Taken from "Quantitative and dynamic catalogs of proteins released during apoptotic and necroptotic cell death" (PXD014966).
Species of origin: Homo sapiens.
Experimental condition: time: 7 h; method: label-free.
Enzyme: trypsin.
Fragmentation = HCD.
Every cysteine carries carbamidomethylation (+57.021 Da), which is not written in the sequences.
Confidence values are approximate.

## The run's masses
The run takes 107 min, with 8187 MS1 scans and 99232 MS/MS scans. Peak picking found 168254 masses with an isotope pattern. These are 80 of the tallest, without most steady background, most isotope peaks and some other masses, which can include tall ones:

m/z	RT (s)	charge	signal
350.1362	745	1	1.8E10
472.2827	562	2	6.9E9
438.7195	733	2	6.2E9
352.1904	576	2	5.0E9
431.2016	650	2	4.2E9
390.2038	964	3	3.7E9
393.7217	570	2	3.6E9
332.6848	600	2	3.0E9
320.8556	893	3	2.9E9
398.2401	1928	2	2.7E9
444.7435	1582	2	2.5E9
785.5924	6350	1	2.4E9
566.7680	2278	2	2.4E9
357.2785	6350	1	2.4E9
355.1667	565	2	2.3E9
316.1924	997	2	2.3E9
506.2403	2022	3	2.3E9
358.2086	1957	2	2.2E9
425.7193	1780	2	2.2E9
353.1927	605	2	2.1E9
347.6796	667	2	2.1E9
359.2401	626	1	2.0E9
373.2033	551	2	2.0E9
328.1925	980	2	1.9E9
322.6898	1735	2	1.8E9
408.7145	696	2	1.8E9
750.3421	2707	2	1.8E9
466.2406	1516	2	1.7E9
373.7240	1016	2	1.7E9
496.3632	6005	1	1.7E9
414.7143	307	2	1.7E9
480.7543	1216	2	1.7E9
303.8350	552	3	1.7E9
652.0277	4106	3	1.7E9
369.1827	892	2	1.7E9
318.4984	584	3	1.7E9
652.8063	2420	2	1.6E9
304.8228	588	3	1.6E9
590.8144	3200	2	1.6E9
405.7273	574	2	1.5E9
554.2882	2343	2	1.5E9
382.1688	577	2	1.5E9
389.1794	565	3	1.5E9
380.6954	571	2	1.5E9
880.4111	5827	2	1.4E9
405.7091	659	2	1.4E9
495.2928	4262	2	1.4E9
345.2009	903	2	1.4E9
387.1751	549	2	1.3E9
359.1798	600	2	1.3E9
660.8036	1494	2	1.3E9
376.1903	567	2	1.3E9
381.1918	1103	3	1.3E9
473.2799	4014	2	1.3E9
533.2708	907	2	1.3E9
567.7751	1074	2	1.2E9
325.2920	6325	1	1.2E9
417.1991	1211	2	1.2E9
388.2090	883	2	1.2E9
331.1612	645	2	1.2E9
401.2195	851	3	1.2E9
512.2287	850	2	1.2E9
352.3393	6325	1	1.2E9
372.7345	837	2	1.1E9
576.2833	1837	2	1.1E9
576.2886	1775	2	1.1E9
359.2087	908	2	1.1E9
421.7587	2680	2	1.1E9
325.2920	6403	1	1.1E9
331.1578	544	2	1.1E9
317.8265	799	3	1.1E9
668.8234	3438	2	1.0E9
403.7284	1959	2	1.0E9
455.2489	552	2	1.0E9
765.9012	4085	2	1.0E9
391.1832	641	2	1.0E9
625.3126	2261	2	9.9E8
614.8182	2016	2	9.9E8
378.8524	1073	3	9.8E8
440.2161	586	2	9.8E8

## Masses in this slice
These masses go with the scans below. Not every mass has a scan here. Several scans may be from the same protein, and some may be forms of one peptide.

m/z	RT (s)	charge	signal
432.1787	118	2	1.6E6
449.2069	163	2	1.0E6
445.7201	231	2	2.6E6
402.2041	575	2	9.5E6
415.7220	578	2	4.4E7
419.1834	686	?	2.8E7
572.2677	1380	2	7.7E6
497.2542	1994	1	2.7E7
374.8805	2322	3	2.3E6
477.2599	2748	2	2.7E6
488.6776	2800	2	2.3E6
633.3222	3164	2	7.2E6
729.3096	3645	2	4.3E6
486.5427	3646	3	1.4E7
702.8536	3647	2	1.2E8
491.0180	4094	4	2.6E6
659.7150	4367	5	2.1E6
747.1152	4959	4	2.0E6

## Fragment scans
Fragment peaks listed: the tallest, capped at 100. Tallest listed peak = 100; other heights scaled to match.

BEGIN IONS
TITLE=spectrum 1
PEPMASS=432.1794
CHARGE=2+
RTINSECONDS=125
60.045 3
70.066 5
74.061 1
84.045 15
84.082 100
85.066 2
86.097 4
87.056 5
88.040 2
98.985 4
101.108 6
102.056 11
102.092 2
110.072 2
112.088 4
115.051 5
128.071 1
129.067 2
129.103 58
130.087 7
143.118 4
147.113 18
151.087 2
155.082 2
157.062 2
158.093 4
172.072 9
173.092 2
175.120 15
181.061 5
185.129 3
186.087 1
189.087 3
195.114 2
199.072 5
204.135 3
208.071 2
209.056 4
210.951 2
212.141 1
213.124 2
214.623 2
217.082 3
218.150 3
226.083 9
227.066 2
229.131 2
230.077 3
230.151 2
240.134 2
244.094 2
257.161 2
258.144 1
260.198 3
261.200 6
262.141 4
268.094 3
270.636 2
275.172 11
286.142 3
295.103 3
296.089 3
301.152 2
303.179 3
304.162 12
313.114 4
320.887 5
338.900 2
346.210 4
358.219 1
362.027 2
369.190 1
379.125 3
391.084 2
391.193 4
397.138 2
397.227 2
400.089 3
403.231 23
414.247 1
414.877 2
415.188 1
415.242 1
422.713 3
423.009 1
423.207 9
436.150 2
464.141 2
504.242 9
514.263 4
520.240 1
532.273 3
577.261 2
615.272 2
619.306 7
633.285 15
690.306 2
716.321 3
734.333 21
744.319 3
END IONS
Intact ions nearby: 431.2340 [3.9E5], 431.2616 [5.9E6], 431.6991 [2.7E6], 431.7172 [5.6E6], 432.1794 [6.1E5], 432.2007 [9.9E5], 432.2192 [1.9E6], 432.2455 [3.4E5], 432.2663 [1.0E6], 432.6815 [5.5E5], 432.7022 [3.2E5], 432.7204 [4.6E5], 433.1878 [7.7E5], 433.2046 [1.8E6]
Leading candidate: GGDGGESER [high]
Source protein: Transcription elongation regulator 1 (TCERG1, O14776)
What each peak is: 175.12 (y1), 304.16 (y2), 391.19 (y3), 520.24 (y4), 577.26 (y5), 115.05 (b2), 230.08 (b3), 158.09 (y1-NH3), 87.06 (a2), 60.05 (immonium S), 84.05 (immonium E-H2O), 88.04 (immonium D), 102.06 (immonium E), 112.09 (immonium R-NH3)

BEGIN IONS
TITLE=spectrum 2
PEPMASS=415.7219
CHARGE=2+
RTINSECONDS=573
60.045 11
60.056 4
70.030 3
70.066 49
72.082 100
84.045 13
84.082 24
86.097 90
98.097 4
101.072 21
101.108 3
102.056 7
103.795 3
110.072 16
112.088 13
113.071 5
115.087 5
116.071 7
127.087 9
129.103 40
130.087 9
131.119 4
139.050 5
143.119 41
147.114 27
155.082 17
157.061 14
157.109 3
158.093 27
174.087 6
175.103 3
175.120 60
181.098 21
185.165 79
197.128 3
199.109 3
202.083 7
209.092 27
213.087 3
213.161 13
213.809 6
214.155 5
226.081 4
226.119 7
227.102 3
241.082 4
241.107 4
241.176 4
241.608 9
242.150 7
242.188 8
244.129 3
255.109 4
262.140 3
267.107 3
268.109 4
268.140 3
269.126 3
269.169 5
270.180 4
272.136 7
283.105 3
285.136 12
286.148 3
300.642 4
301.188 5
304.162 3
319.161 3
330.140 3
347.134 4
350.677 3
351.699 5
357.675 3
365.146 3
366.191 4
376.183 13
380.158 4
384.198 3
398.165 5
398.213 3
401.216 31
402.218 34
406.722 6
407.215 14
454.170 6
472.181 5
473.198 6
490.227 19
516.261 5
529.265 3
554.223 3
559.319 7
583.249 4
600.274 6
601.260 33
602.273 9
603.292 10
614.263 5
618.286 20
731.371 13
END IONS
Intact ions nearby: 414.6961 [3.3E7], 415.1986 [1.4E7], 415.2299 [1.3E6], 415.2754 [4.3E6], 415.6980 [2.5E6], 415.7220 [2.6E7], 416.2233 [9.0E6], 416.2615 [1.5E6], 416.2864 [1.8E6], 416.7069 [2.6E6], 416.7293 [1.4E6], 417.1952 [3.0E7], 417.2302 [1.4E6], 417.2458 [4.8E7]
Leading candidate: VLQNGGDK [very high]
Source protein: Stearoyl-CoA desaturase (SCD, O00767)
What each peak is: 147.11 (y1), 262.14 (y2), 319.16 (y3), 376.18 (y4), 490.23 (y5), 618.29 (y6), 731.37 (y7), 366.19 (y7++), 213.16 (b2), 129.10 (y1-H2O), 130.09 (y1-NH3), 244.13 (y2-H2O), 473.20 (y5-NH3), 600.27 (y6-H2O), 601.26 (y6-NH3), 300.64 (y6-H2O++), 357.68 (y7-NH3++), 185.17 (a2), 406.72 (parent-H2O++), 407.22 (parent-NH3++), 72.08 (immonium V), 84.05 (immonium Q-NH3), 84.08 (immonium K-NH3), 86.10 (immonium L/I), 101.07 (immonium Q), 101.11 (immonium K)

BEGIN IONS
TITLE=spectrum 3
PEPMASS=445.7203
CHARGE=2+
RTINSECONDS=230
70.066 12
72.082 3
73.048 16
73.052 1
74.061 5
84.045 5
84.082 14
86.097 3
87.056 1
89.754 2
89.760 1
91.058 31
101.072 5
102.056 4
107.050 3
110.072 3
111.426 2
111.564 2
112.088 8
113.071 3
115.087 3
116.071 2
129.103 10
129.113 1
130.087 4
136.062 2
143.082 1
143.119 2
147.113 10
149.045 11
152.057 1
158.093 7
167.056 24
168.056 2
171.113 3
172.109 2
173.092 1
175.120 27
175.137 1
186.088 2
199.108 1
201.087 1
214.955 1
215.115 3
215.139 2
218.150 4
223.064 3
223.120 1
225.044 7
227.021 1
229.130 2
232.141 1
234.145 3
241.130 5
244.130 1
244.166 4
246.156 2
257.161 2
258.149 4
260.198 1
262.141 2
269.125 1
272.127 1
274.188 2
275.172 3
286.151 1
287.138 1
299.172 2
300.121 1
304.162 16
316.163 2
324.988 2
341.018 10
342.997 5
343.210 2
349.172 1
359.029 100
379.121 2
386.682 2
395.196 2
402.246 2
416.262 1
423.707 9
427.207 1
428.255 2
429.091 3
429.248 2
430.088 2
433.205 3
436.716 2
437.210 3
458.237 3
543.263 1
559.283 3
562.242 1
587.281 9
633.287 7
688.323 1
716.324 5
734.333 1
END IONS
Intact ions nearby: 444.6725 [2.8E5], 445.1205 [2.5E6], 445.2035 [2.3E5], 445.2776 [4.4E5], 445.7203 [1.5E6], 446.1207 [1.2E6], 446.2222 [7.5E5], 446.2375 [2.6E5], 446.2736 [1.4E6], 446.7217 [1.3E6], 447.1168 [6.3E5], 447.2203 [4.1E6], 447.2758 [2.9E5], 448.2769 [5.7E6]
Leading candidate: TRAEEER [very high]
Source protein: Transcription elongation regulator 1 (TCERG1, O14776)
What each peak is: 175.12 (y1), 304.16 (y2), 433.21 (y3), 562.24 (y4), 633.29 (y5), 395.20 (y6++), 458.24 (b4), 587.28 (b5), 716.32 (b6), 158.09 (y1-NH3), 286.15 (y2-H2O), 287.14 (y2-NH3), 386.68 (y6-NH3++), 241.13 (b2-NH3), 74.06 (a1), 559.28 (a5), 688.32 (a6), 436.72 (parent-H2O++), 437.21 (parent-NH3++), 84.05 (immonium E-H2O), 102.06 (immonium E), 112.09 (immonium R-NH3), 129.11 (immonium R)

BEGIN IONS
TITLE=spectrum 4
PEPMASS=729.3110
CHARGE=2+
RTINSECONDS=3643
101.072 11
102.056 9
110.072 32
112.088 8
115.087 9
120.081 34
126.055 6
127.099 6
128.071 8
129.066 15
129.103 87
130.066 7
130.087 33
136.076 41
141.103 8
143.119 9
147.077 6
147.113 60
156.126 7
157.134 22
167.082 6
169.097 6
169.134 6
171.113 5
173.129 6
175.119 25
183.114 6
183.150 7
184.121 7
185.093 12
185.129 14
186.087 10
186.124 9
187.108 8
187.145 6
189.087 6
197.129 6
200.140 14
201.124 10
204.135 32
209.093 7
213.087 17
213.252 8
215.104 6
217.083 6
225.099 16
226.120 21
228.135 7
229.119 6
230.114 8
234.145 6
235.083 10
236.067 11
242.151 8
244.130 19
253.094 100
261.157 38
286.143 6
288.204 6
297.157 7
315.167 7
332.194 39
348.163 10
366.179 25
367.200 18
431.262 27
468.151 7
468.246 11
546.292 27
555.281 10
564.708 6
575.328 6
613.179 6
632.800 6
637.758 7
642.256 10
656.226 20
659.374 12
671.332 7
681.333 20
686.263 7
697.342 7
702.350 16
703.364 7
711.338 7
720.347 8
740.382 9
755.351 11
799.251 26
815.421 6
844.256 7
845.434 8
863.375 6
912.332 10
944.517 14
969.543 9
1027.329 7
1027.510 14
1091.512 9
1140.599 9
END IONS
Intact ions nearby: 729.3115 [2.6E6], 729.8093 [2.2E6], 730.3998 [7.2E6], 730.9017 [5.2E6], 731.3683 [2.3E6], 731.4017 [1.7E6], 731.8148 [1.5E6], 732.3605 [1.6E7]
Leading candidate: LAPDYDALDVANK and an iron(III) ion in place of three protons (+52.911 Da), position not fixed by the fragments [high]
Source protein: Large ribosomal subunit protein uL23 (RPL23A, P62750)
What each peak is: 147.11 (y1), 261.16 (y2), 332.19 (y3), 431.26 (y4), 546.29 (y5), 659.37 (y6), 845.43 (y8), 185.13 (b2), 613.18 (b5), 799.25 (b7), 912.33 (b8), 129.10 (y1-H2O), 130.09 (y1-NH3), 244.13 (y2-NH3), 315.17 (y3-NH3), 157.13 (a2), 286.14 (int(DVA)), 136.08 (immonium Y)

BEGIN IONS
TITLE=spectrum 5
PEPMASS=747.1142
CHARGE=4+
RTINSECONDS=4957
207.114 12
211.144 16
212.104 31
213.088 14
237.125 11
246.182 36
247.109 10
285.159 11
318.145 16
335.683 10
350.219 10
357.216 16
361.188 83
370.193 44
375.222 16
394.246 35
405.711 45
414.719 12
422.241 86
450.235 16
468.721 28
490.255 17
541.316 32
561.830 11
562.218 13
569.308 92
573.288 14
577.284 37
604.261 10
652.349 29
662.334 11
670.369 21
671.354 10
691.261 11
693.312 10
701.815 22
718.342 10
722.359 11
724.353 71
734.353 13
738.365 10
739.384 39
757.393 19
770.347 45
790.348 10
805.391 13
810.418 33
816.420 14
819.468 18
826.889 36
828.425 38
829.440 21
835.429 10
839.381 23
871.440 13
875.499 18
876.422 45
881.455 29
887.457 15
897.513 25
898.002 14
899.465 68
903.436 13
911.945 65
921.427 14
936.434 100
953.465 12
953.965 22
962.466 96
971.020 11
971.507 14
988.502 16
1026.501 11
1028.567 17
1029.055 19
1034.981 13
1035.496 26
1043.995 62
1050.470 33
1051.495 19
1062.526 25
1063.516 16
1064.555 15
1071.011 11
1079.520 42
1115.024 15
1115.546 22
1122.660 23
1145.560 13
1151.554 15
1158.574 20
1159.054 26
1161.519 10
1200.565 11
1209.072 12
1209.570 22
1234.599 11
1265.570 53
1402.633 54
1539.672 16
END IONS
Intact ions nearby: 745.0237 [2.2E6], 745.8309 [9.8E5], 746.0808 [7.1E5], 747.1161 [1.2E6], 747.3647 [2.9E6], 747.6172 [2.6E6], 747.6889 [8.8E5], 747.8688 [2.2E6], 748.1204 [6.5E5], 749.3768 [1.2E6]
Leading candidate: PGGPLFTSAAYTAVLHHSQNPDFSDEVK [very high]
Source protein: Dedicator of cytokinesis protein 10 (DOCK10, Q96BY6)
What each peak is: 246.18 (y2), 375.22 (y3), 490.26 (y4), 577.28 (y5), 724.35 (y6), 839.38 (y7), 936.43 (y8), 468.72 (y8++), 1050.47 (y9), 1265.57 (y11), 1402.63 (y12), 701.82 (y12++), 1539.67 (y13), 770.35 (y13++), 826.89 (y14++), 876.42 (y15++), 911.95 (y16++), 962.47 (y17++), 1044.00 (y18++), 1079.52 (y19++), 1115.02 (y20++), 1209.07 (y22++), 212.10 (b3), 422.24 (b5), 569.31 (b6), 757.39 (b8), 828.43 (b9), 899.47 (b10), 1062.53 (b11), 1234.60 (b13), 357.22 (y3-H2O), 1161.52 (y10-NH3), 693.31 (y12-NH3++), 903.44 (y16-NH3++), 953.47 (y17-H2O++), 953.97 (y17-NH3++), 1034.98 (y18-H2O++), 1035.50 (y18-NH3++), 1071.01 (y19-NH3++), 1200.57 (y22-NH3++), 652.35 (b7-H2O), 739.38 (b8-H2O), 810.42 (b9-H2O), 881.46 (b10-H2O), 1145.56 (b12-H2O), 394.25 (a5), 541.32 (a6), 211.14 (int(PL)), 213.09 (int(PD)), 350.22 (int(VLH)), 562.22 (int(PDFSD)), 691.26 (int(PDFSDE)), 1209.57 (y22++ M+1)

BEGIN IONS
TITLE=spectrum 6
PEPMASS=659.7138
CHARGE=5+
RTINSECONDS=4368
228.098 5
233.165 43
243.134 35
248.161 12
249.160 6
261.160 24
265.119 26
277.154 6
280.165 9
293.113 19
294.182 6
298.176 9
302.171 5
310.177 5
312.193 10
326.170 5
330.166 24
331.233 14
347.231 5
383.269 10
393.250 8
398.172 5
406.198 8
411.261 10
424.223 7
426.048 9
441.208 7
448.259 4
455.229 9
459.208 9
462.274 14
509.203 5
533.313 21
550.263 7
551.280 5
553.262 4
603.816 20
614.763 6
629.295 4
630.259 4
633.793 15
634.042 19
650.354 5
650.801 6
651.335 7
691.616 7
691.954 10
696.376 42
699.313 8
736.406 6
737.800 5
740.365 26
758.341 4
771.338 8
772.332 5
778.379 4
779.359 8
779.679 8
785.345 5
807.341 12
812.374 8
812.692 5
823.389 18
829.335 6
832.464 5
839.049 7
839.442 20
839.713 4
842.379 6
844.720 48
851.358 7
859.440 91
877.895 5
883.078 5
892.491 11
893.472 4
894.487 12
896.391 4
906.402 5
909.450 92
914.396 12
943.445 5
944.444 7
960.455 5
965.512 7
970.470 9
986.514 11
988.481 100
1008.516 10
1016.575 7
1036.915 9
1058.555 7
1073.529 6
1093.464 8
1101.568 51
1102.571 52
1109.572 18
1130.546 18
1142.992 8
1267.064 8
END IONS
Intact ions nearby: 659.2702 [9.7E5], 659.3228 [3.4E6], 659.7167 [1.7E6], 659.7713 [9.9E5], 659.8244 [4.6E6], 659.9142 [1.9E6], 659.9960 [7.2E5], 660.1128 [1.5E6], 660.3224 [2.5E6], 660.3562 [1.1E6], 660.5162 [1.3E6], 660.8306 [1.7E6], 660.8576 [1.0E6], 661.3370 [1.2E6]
Leading candidate: FLYEPLPVESHLDHCM[+15.9949]HDHFNAEIVTK [high]
Source protein: U5 small nuclear ribonucleoprotein 200 kDa helicase (SNRNP200, O75643)
What each peak is: 248.16 (y2), 347.23 (y3), 1058.56 (y9), 877.90 (y14++), 779.36 (y19+++), 812.37 (y20+++), 844.72 (y21+++), 261.16 (b2), 424.22 (b3), 553.26 (b4), 233.17 (a2)
Further peaks fit a co-eluting peptide: SEIEYYAMLAK [z=2] - 330.17 (b3), 331.23 (y3), 459.21 (b4), 462.27 (y4), 533.31 (y5), 696.38 (y6), 859.44 (y7), 988.48 (y8), 1101.57 (y9)

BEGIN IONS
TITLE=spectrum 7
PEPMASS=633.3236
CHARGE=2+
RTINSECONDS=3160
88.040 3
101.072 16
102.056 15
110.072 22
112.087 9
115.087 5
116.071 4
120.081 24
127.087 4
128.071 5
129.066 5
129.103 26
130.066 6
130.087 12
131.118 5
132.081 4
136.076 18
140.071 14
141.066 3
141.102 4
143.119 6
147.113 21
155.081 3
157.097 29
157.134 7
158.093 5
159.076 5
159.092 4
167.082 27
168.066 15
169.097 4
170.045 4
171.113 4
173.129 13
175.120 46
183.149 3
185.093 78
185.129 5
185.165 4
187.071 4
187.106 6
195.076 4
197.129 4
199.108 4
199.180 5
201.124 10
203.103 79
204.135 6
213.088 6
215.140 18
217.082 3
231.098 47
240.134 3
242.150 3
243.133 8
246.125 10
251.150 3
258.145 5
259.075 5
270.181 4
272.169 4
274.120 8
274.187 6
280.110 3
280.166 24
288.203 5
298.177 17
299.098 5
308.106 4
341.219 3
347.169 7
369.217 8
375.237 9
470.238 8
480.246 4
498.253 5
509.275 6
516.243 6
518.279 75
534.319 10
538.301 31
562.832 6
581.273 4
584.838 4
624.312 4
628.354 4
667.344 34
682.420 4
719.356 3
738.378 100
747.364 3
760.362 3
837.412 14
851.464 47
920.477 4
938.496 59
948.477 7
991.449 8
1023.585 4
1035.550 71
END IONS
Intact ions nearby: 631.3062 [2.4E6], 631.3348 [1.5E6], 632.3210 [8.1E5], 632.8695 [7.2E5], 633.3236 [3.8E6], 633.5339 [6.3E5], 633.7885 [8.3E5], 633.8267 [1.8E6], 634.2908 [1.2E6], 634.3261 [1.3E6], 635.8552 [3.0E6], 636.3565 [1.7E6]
Leading candidate: TEPSIAEYTVR [very high]
Source protein: DnaJ homolog subfamily C member 3 (DNAJC3, Q13217)
What each peak is: 175.12 (y1), 274.19 (y2), 375.24 (y3), 538.30 (y4), 667.34 (y5), 738.38 (y6), 851.46 (y7), 938.50 (y8), 1035.55 (y9), 518.28 (y9++), 231.10 (b2), 158.09 (y1-NH3), 509.28 (y9-H2O++), 213.09 (b2-H2O), 203.10 (a2), 157.10 (int(PS-CO)), 157.13 (int(IA-CO)), 167.08 (int(PS-H2O)), 173.13 (int(SI-CO)), 185.09 (int(PS)), 185.13 (int(IA)), 201.12 (int(SI)), 280.17 (int(PSI-H2O)), 298.18 (int(PSI)), 369.22 (int(PSIA)), 102.06 (immonium E), 112.09 (immonium R-NH3), 136.08 (immonium Y)

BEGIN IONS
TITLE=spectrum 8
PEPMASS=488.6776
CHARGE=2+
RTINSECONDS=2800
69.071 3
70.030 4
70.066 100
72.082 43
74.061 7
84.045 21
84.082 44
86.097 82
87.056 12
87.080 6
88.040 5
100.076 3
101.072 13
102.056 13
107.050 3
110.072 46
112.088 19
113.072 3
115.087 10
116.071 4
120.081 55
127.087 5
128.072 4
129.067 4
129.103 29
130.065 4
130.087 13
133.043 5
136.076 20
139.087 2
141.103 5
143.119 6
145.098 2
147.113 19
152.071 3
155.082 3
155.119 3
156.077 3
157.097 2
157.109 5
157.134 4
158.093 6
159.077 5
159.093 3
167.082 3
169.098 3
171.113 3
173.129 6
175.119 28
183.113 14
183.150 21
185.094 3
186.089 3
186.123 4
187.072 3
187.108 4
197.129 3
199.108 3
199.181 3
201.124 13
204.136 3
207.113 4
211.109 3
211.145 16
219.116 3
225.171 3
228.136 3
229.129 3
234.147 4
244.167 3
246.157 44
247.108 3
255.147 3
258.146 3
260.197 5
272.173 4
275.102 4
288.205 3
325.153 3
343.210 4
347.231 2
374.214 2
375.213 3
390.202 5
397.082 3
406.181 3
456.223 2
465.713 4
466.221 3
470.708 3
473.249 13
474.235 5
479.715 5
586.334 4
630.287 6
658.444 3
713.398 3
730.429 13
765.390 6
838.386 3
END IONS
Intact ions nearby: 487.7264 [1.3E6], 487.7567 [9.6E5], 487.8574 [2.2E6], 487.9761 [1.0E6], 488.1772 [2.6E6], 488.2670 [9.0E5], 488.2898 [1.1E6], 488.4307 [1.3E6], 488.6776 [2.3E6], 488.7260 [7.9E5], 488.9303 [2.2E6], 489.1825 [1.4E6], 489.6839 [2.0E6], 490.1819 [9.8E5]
Leading candidate: unknown

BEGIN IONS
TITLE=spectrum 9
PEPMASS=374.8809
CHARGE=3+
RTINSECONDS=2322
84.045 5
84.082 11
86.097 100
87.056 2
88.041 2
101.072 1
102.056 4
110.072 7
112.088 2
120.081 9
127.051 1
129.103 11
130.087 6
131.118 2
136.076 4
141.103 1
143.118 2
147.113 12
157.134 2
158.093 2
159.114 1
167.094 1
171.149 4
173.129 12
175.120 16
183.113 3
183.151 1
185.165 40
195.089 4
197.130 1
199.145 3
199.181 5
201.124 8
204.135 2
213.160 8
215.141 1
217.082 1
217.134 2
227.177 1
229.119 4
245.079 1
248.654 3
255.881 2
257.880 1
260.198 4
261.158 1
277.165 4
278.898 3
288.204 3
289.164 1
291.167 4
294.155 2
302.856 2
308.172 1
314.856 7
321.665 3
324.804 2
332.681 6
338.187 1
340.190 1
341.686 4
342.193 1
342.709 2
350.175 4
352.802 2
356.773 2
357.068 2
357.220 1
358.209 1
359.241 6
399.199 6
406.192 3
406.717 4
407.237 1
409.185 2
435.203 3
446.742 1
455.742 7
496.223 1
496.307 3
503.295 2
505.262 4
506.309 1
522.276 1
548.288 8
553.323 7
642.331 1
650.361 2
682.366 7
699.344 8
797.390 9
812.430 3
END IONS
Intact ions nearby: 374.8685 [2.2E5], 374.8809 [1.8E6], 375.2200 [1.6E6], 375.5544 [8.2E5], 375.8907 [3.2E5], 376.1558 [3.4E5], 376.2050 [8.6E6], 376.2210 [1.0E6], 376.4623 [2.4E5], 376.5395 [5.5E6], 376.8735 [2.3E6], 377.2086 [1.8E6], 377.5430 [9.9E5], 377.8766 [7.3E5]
Leading candidate: VILDEGHAIR [very high]
Source protein: Helicase-like transcription factor (HLTF, Q14527)
What each peak is: 175.12 (y1), 288.20 (y2), 359.24 (y3), 248.65 (y4++), 553.32 (y5), 277.17 (y5++), 682.37 (y6), 341.69 (y6++), 797.39 (y7), 399.20 (y7++), 455.74 (y8++), 213.16 (b2), 158.09 (y1-NH3), 332.68 (y6-H2O++), 185.17 (a2), 167.09 (int(GH-CO)), 195.09 (int(GH)), 199.18 (int(IL-CO)), 201.12 (int(LD-CO)), 217.08 (int(DE-CO)), 227.18 (int(IL)), 229.12 (int(LD)), 245.08 (int(DE)), 84.05 (immonium E-H2O), 86.10 (immonium L/I), 88.04 (immonium D), 102.06 (immonium E), 110.07 (immonium H), 112.09 (immonium R-NH3)

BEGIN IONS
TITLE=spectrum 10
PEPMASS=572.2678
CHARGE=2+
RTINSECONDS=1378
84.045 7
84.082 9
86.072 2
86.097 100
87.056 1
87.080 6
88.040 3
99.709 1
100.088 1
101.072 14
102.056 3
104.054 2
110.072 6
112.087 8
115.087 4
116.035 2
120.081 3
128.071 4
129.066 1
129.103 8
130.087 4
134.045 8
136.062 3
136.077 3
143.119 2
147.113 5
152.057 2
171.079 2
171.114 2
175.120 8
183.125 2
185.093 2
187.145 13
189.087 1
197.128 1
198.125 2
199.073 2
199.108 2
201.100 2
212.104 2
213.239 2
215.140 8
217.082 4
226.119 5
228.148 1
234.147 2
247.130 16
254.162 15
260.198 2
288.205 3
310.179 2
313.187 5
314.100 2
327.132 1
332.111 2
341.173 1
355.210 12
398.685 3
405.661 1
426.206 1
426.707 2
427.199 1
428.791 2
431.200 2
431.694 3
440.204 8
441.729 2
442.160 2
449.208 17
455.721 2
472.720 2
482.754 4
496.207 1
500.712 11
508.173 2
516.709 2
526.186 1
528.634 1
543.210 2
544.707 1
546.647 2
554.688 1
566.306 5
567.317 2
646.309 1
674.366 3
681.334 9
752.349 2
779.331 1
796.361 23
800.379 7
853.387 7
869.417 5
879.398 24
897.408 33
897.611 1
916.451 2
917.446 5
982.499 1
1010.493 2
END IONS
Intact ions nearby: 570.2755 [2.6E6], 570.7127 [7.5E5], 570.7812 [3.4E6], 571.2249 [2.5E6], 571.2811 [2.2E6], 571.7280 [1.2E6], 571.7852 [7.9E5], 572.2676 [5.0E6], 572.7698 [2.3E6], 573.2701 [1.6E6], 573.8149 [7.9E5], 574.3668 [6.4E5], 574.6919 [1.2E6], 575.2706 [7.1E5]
Leading candidate: RPTPNDDTLD [very high]
Source protein: Hydroxymethylglutaryl-CoA synthase, cytoplasmic (HMGCS1, Q01581)
What each peak is: 134.05 (y1), 247.13 (y2), 254.16 (b2), 355.21 (b3), 566.31 (b5), 681.33 (b6), 341.17 (b6++), 796.36 (b7), 398.69 (b7++), 897.41 (b8), 449.21 (b8++), 1010.49 (b9), 116.04 (y1-H2O), 779.33 (b7-NH3), 879.40 (b8-H2O), 440.20 (b8-H2O++), 869.42 (a8), 982.50 (a9), 171.11 (int(PT-CO)), 187.15 (int(TL-CO)), 189.09 (int(DT-CO)), 197.13 (int(TL-H2O)), 199.07 (int(DT-H2O)), 199.11 (int(PT)), 212.10 (int(PN)), 215.14 (int(TL)), 217.08 (int(DT)), 314.10 (int(DDT-H2O)), 327.13 (int(PND)), 332.11 (int(DDT)), 442.16 (int(PNDD)), 543.21 (int(PNDDT)), 86.10 (immonium L/I), 87.06 (immonium N), 88.04 (immonium D), 112.09 (immonium R-NH3)

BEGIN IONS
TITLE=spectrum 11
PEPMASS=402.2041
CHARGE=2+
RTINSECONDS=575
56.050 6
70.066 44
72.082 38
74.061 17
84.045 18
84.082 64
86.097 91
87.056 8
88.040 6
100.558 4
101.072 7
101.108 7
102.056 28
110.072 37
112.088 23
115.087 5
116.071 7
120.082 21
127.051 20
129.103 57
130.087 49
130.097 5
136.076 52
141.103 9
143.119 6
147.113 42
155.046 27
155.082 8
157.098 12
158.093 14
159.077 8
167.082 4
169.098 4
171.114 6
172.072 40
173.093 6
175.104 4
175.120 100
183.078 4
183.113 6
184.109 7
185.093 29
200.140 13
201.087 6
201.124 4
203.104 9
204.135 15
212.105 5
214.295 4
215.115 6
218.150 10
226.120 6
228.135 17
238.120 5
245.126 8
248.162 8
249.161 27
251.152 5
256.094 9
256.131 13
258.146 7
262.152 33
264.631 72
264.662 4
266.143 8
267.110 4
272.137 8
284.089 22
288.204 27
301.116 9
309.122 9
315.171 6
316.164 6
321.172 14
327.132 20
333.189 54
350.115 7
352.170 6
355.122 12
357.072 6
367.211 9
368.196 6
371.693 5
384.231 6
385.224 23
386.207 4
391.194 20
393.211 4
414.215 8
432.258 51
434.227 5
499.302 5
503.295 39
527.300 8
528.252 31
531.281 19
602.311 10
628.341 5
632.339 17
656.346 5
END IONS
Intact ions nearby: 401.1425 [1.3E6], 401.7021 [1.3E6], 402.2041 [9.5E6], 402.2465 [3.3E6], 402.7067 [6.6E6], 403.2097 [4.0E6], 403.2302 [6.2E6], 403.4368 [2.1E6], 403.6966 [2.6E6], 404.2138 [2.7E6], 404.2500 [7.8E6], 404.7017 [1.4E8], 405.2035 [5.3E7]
Leading candidate: GNEAVASR [very high]
Source protein: Golgi membrane protein 1 (GOLM1, Q8NBJ4)
What each peak is: 175.12 (y1), 262.15 (y2), 333.19 (y3), 432.26 (y4), 503.30 (y5), 632.34 (y6), 172.07 (b2), 301.12 (b3), 158.09 (y1-NH3), 245.13 (y2-NH3), 316.16 (y3-NH3), 155.05 (b2-NH3), 284.09 (b3-NH3), 355.12 (b4-NH3), 258.15 (int(VAS)), 72.08 (immonium V), 84.05 (immonium E-H2O), 87.06 (immonium N), 102.06 (immonium E), 112.09 (immonium R-NH3)

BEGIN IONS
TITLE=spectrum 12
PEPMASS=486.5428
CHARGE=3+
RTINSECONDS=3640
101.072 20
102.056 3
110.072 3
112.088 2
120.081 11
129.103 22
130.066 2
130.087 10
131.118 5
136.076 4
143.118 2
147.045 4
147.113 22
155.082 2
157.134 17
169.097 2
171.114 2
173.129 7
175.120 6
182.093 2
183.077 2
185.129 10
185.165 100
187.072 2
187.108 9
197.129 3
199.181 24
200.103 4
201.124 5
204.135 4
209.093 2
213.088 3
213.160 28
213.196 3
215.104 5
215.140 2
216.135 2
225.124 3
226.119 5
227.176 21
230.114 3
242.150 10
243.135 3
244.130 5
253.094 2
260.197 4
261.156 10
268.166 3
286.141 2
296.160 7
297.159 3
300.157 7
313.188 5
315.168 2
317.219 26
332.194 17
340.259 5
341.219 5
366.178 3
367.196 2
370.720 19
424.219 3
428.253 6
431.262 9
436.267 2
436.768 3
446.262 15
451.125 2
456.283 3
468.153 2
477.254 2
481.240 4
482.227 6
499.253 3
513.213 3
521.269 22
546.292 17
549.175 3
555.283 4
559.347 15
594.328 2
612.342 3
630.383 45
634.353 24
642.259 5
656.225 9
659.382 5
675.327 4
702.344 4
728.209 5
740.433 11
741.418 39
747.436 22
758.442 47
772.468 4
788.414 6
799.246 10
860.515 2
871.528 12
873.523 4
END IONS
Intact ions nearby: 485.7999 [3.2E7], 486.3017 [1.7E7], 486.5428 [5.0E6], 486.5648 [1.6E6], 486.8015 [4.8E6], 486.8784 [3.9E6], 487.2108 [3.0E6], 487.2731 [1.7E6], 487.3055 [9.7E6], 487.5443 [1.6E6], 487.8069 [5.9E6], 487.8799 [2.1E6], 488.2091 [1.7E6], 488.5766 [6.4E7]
The same neutral mass as scan 4, in a different charge state and at about the same time. Shared peaks include scan 4's b2, b7, y1, y2, y3, y4, y5 and y6.
Leading candidate: LAPDYDALDVANK + an iron(III) ion in place of three protons (+52.911 Da) (site open) [high]
Source protein: Large ribosomal subunit protein uL23 (RPL23A, P62750)
What each peak is: 147.11 (y1), 261.16 (y2), 332.19 (y3), 431.26 (y4), 216.14 (y4++), 546.29 (y5), 659.38 (y6), 185.13 (b2), 728.21 (b6), 799.25 (b7), 129.10 (y1-H2O), 130.09 (y1-NH3), 244.13 (y2-NH3), 315.17 (y3-NH3), 157.13 (a2), 136.08 (immonium Y)

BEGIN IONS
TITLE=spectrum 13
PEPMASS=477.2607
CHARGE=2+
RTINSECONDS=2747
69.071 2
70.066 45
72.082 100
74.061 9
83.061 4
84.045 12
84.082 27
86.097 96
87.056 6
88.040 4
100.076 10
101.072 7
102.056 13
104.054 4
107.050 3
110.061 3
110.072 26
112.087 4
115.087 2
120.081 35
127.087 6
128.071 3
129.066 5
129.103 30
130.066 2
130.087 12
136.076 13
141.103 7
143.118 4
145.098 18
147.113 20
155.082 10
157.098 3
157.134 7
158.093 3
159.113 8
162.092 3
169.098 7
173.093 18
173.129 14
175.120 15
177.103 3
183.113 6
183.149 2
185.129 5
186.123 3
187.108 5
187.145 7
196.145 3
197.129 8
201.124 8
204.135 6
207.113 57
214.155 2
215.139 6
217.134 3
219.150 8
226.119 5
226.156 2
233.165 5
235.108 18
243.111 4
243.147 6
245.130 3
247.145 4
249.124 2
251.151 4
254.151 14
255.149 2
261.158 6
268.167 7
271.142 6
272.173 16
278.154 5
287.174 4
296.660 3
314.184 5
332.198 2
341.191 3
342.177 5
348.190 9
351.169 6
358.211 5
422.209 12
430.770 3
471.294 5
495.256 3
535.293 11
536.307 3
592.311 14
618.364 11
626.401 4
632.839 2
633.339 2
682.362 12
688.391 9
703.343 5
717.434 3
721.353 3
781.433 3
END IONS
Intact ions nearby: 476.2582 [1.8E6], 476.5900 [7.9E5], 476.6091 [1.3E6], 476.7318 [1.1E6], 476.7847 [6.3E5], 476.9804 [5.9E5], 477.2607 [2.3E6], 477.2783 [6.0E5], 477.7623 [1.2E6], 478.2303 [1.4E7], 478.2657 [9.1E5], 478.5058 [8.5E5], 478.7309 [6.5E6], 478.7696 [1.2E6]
Leading candidate: ATVFLAM[+15.9949]GK [very high]
Source protein: DnaJ homolog subfamily C member 3 (DNAJC3, Q13217)
What each peak is: 147.11 (y1), 204.14 (y2), 351.17 (y3), 422.21 (y4), 535.29 (y5), 682.36 (y6), 781.43 (y7), 173.09 (b2), 129.10 (y1-H2O), 130.09 (y1-NH3), 186.12 (y2-H2O), 187.11 (y2-NH3), 287.17 (y3-CH4SO), 358.21 (y4-CH4SO), 471.29 (y5-CH4SO), 618.36 (y6-CH4SO), 717.43 (y7-CH4SO), 155.08 (b2-H2O), 254.15 (b3-H2O), 145.10 (a2), 332.20 (int(FLA)), 72.08 (immonium V), 74.06 (immonium T), 84.08 (immonium K-NH3), 86.10 (immonium L/I), 104.05 (immonium M), 120.08 (immonium F)

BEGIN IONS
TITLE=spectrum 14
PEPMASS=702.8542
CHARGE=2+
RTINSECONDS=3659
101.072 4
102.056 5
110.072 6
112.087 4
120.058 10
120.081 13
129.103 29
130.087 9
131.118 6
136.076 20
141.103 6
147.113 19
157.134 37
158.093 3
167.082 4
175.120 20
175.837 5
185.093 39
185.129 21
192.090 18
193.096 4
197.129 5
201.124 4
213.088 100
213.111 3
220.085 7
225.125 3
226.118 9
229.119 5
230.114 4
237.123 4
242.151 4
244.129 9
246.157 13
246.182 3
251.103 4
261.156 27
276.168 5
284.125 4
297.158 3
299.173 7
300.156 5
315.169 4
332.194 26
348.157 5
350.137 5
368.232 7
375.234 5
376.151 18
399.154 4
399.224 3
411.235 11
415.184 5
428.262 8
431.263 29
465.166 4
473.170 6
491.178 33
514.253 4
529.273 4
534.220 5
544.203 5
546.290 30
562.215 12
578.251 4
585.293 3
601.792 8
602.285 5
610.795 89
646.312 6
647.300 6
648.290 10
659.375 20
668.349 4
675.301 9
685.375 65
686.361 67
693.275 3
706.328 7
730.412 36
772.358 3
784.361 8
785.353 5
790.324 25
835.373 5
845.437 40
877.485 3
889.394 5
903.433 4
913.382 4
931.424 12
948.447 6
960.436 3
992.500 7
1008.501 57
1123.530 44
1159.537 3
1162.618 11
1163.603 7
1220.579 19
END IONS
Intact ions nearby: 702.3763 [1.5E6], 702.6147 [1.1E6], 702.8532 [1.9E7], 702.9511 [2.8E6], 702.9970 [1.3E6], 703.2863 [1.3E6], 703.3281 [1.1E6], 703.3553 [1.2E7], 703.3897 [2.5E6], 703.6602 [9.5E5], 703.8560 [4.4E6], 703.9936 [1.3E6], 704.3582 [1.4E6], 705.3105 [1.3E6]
Compared with scan 12, this peptide measures about 52.91 Da lighter. The peaks in common include that scan's b2, y1, y2, y3, y4, y5 and y6. Moved by the same mass: scan 12's b6 to 675.30.
Leading candidate: LAPDYDALDVANK [very high]
Source protein: Large ribosomal subunit protein uL23 (RPL23A, P62750)
What each peak is: 147.11 (y1), 261.16 (y2), 332.19 (y3), 431.26 (y4), 546.29 (y5), 659.38 (y6), 730.41 (y7), 845.44 (y8), 1008.50 (y9), 1123.53 (y10), 1220.58 (y11), 610.80 (y11++), 646.31 (y12++), 185.13 (b2), 675.30 (b6), 129.10 (y1-H2O), 130.09 (y1-NH3), 244.13 (y2-NH3), 315.17 (y3-NH3), 601.79 (y11-H2O++), 602.29 (y11-NH3++), 157.13 (a2), 647.30 (a6), 185.09 (int(PD-CO)), 201.12 (int(LD-CO)), 213.09 (int(PD)), 229.12 (int(LD)), 284.13 (int(APD)), 300.16 (int(DAL)), 350.14 (int(YDA)), 376.15 (int(PDY)), 399.22 (int(ALDV)), 415.18 (int(DALD)), 465.17 (int(DYDA)), 491.18 (int(PDYD)), 562.22 (int(PDYDA)), 136.08 (immonium Y)

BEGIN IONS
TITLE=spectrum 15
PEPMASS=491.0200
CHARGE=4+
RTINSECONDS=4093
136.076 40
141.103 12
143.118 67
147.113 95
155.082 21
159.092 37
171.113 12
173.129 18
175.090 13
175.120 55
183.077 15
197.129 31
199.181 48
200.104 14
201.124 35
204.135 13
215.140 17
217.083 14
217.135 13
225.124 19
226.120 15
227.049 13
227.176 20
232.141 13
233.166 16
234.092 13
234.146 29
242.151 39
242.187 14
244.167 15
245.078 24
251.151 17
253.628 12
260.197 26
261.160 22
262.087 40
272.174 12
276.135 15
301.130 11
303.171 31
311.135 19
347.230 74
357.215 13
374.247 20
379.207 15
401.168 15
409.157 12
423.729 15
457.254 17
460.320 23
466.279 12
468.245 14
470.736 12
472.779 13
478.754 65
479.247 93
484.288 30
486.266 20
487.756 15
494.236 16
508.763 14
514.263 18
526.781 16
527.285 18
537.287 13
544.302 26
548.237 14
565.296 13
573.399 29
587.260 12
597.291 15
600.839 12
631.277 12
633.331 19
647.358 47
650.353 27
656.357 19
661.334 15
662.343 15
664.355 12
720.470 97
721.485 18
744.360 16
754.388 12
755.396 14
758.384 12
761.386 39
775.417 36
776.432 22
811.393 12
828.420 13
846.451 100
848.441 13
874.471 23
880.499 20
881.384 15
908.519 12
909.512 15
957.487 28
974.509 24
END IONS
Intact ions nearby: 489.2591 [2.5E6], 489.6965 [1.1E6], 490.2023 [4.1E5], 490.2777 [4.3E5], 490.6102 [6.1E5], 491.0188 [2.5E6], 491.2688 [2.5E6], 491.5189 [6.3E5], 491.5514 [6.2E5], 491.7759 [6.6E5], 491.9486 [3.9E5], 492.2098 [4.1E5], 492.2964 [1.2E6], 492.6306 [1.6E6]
Leading candidate: IKDEFQLLQAQYHSLK [very high]
Source protein: TLE family member 5 (TLE5, Q08117)
What each peak is: 147.11 (y1), 260.20 (y2), 347.23 (y3), 484.29 (y4), 647.36 (y5), 775.42 (y6), 846.45 (y7), 423.73 (y7++), 974.51 (y8), 487.76 (y8++), 544.30 (y9++), 600.84 (y10++), 242.19 (b2), 357.22 (b3), 633.33 (b5), 761.39 (b6), 874.47 (b7), 466.28 (y4-H2O), 758.38 (y6-NH3), 379.21 (y6-H2O++), 957.49 (y8-NH3), 478.75 (y8-H2O++), 479.25 (y8-NH3++), 656.36 (y11-NH3++), 468.25 (b4-H2O), 744.36 (b6-NH3), 136.08 (immonium Y)

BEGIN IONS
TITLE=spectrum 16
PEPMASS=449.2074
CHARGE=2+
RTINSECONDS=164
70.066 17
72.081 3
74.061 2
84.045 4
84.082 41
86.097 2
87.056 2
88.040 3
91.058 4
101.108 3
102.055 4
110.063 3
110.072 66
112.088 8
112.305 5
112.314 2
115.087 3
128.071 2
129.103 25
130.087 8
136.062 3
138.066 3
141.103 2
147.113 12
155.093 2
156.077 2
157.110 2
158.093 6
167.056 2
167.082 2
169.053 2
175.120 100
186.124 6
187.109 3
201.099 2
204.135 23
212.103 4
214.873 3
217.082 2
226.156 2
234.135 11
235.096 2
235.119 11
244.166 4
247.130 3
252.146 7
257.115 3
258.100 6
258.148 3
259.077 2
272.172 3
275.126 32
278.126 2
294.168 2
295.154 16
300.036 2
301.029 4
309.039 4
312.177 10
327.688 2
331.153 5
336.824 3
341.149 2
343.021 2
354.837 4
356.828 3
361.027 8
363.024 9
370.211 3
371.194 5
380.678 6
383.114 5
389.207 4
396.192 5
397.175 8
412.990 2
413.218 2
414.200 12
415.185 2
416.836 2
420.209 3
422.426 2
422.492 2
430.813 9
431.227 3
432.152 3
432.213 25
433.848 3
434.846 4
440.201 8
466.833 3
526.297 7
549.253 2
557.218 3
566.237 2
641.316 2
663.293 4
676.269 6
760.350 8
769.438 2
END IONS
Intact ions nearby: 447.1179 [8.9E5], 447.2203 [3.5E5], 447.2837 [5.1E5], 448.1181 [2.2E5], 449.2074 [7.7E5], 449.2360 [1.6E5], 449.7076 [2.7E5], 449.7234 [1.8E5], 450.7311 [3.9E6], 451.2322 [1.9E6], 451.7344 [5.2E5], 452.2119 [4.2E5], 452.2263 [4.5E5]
Leading candidate: HPNETDGK [very high]
Source protein: tRNA-uridine aminocarboxypropyltransferase 1 (DTWD1, Q8N5C7)
What each peak is: 147.11 (y1), 204.14 (y2), 420.21 (y4), 549.25 (y5), 275.13 (y5++), 663.29 (y6), 760.35 (y7), 380.68 (y7++), 235.12 (b2), 129.10 (y1-H2O), 130.09 (y1-NH3), 186.12 (y2-H2O), 187.11 (y2-NH3), 331.15 (b3-H2O), 676.27 (b6-H2O), 440.20 (parent-H2O++), 341.15 (int(PNE)), 557.22 (int(PNETD)), 70.07 (immonium P), 74.06 (immonium T), 84.05 (immonium E-H2O), 84.08 (immonium K-NH3), 87.06 (immonium N), 88.04 (immonium D), 101.11 (immonium K), 102.06 (immonium E), 110.07 (immonium H)

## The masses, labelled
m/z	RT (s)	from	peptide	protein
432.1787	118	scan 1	GGDGGESER	TCERG1
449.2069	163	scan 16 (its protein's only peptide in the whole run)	HPNETDGK	DTWD1 (rests on one peptide)
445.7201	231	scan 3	TRAEEER	TCERG1
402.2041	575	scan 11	GNEAVASR	GOLM1
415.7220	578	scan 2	VLQNGGDK	SCD
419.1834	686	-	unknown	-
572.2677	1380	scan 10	RPTPNDDTLD	HMGCS1
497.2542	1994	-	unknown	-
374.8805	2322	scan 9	VILDEGHAIR	HLTF
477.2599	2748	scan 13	ATVFLAM[+15.9949]GK	DNAJC3
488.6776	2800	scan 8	unknown	-
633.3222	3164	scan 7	TEPSIAEYTVR	DNAJC3
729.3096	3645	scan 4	LAPDYDALDVANK plus an iron(III) ion in place of three protons (+52.911 Da), site not determined	RPL23A
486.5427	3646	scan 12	LAPDYDALDVANK with an iron(III) ion in place of three protons (+52.911 Da); the site is not settled	RPL23A
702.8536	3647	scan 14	LAPDYDALDVANK	RPL23A
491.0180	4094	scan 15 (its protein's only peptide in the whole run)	IKDEFQLLQAQYHSLK	TLE5 (rests on one peptide)
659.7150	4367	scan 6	FLYEPLPVESHLDHCM[+15.9949]HDHFNAEIVTK	SNRNP200
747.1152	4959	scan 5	PGGPLFTSAAYTAVLHHSQNPDFSDEVK	DOCK10

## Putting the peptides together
- Scans 1 and 3: 2 peptides of Transcription elongation regulator 1 (TCERG1, O14776). These scans cover residues 5-13 and 712-718 of its 1098 residues.
- Scans 7 and 13: 2 peptides of DnaJ homolog subfamily C member 3 (DNAJC3, Q13217). These scans cover residues 78-86 and 297-307 of its 504 residues.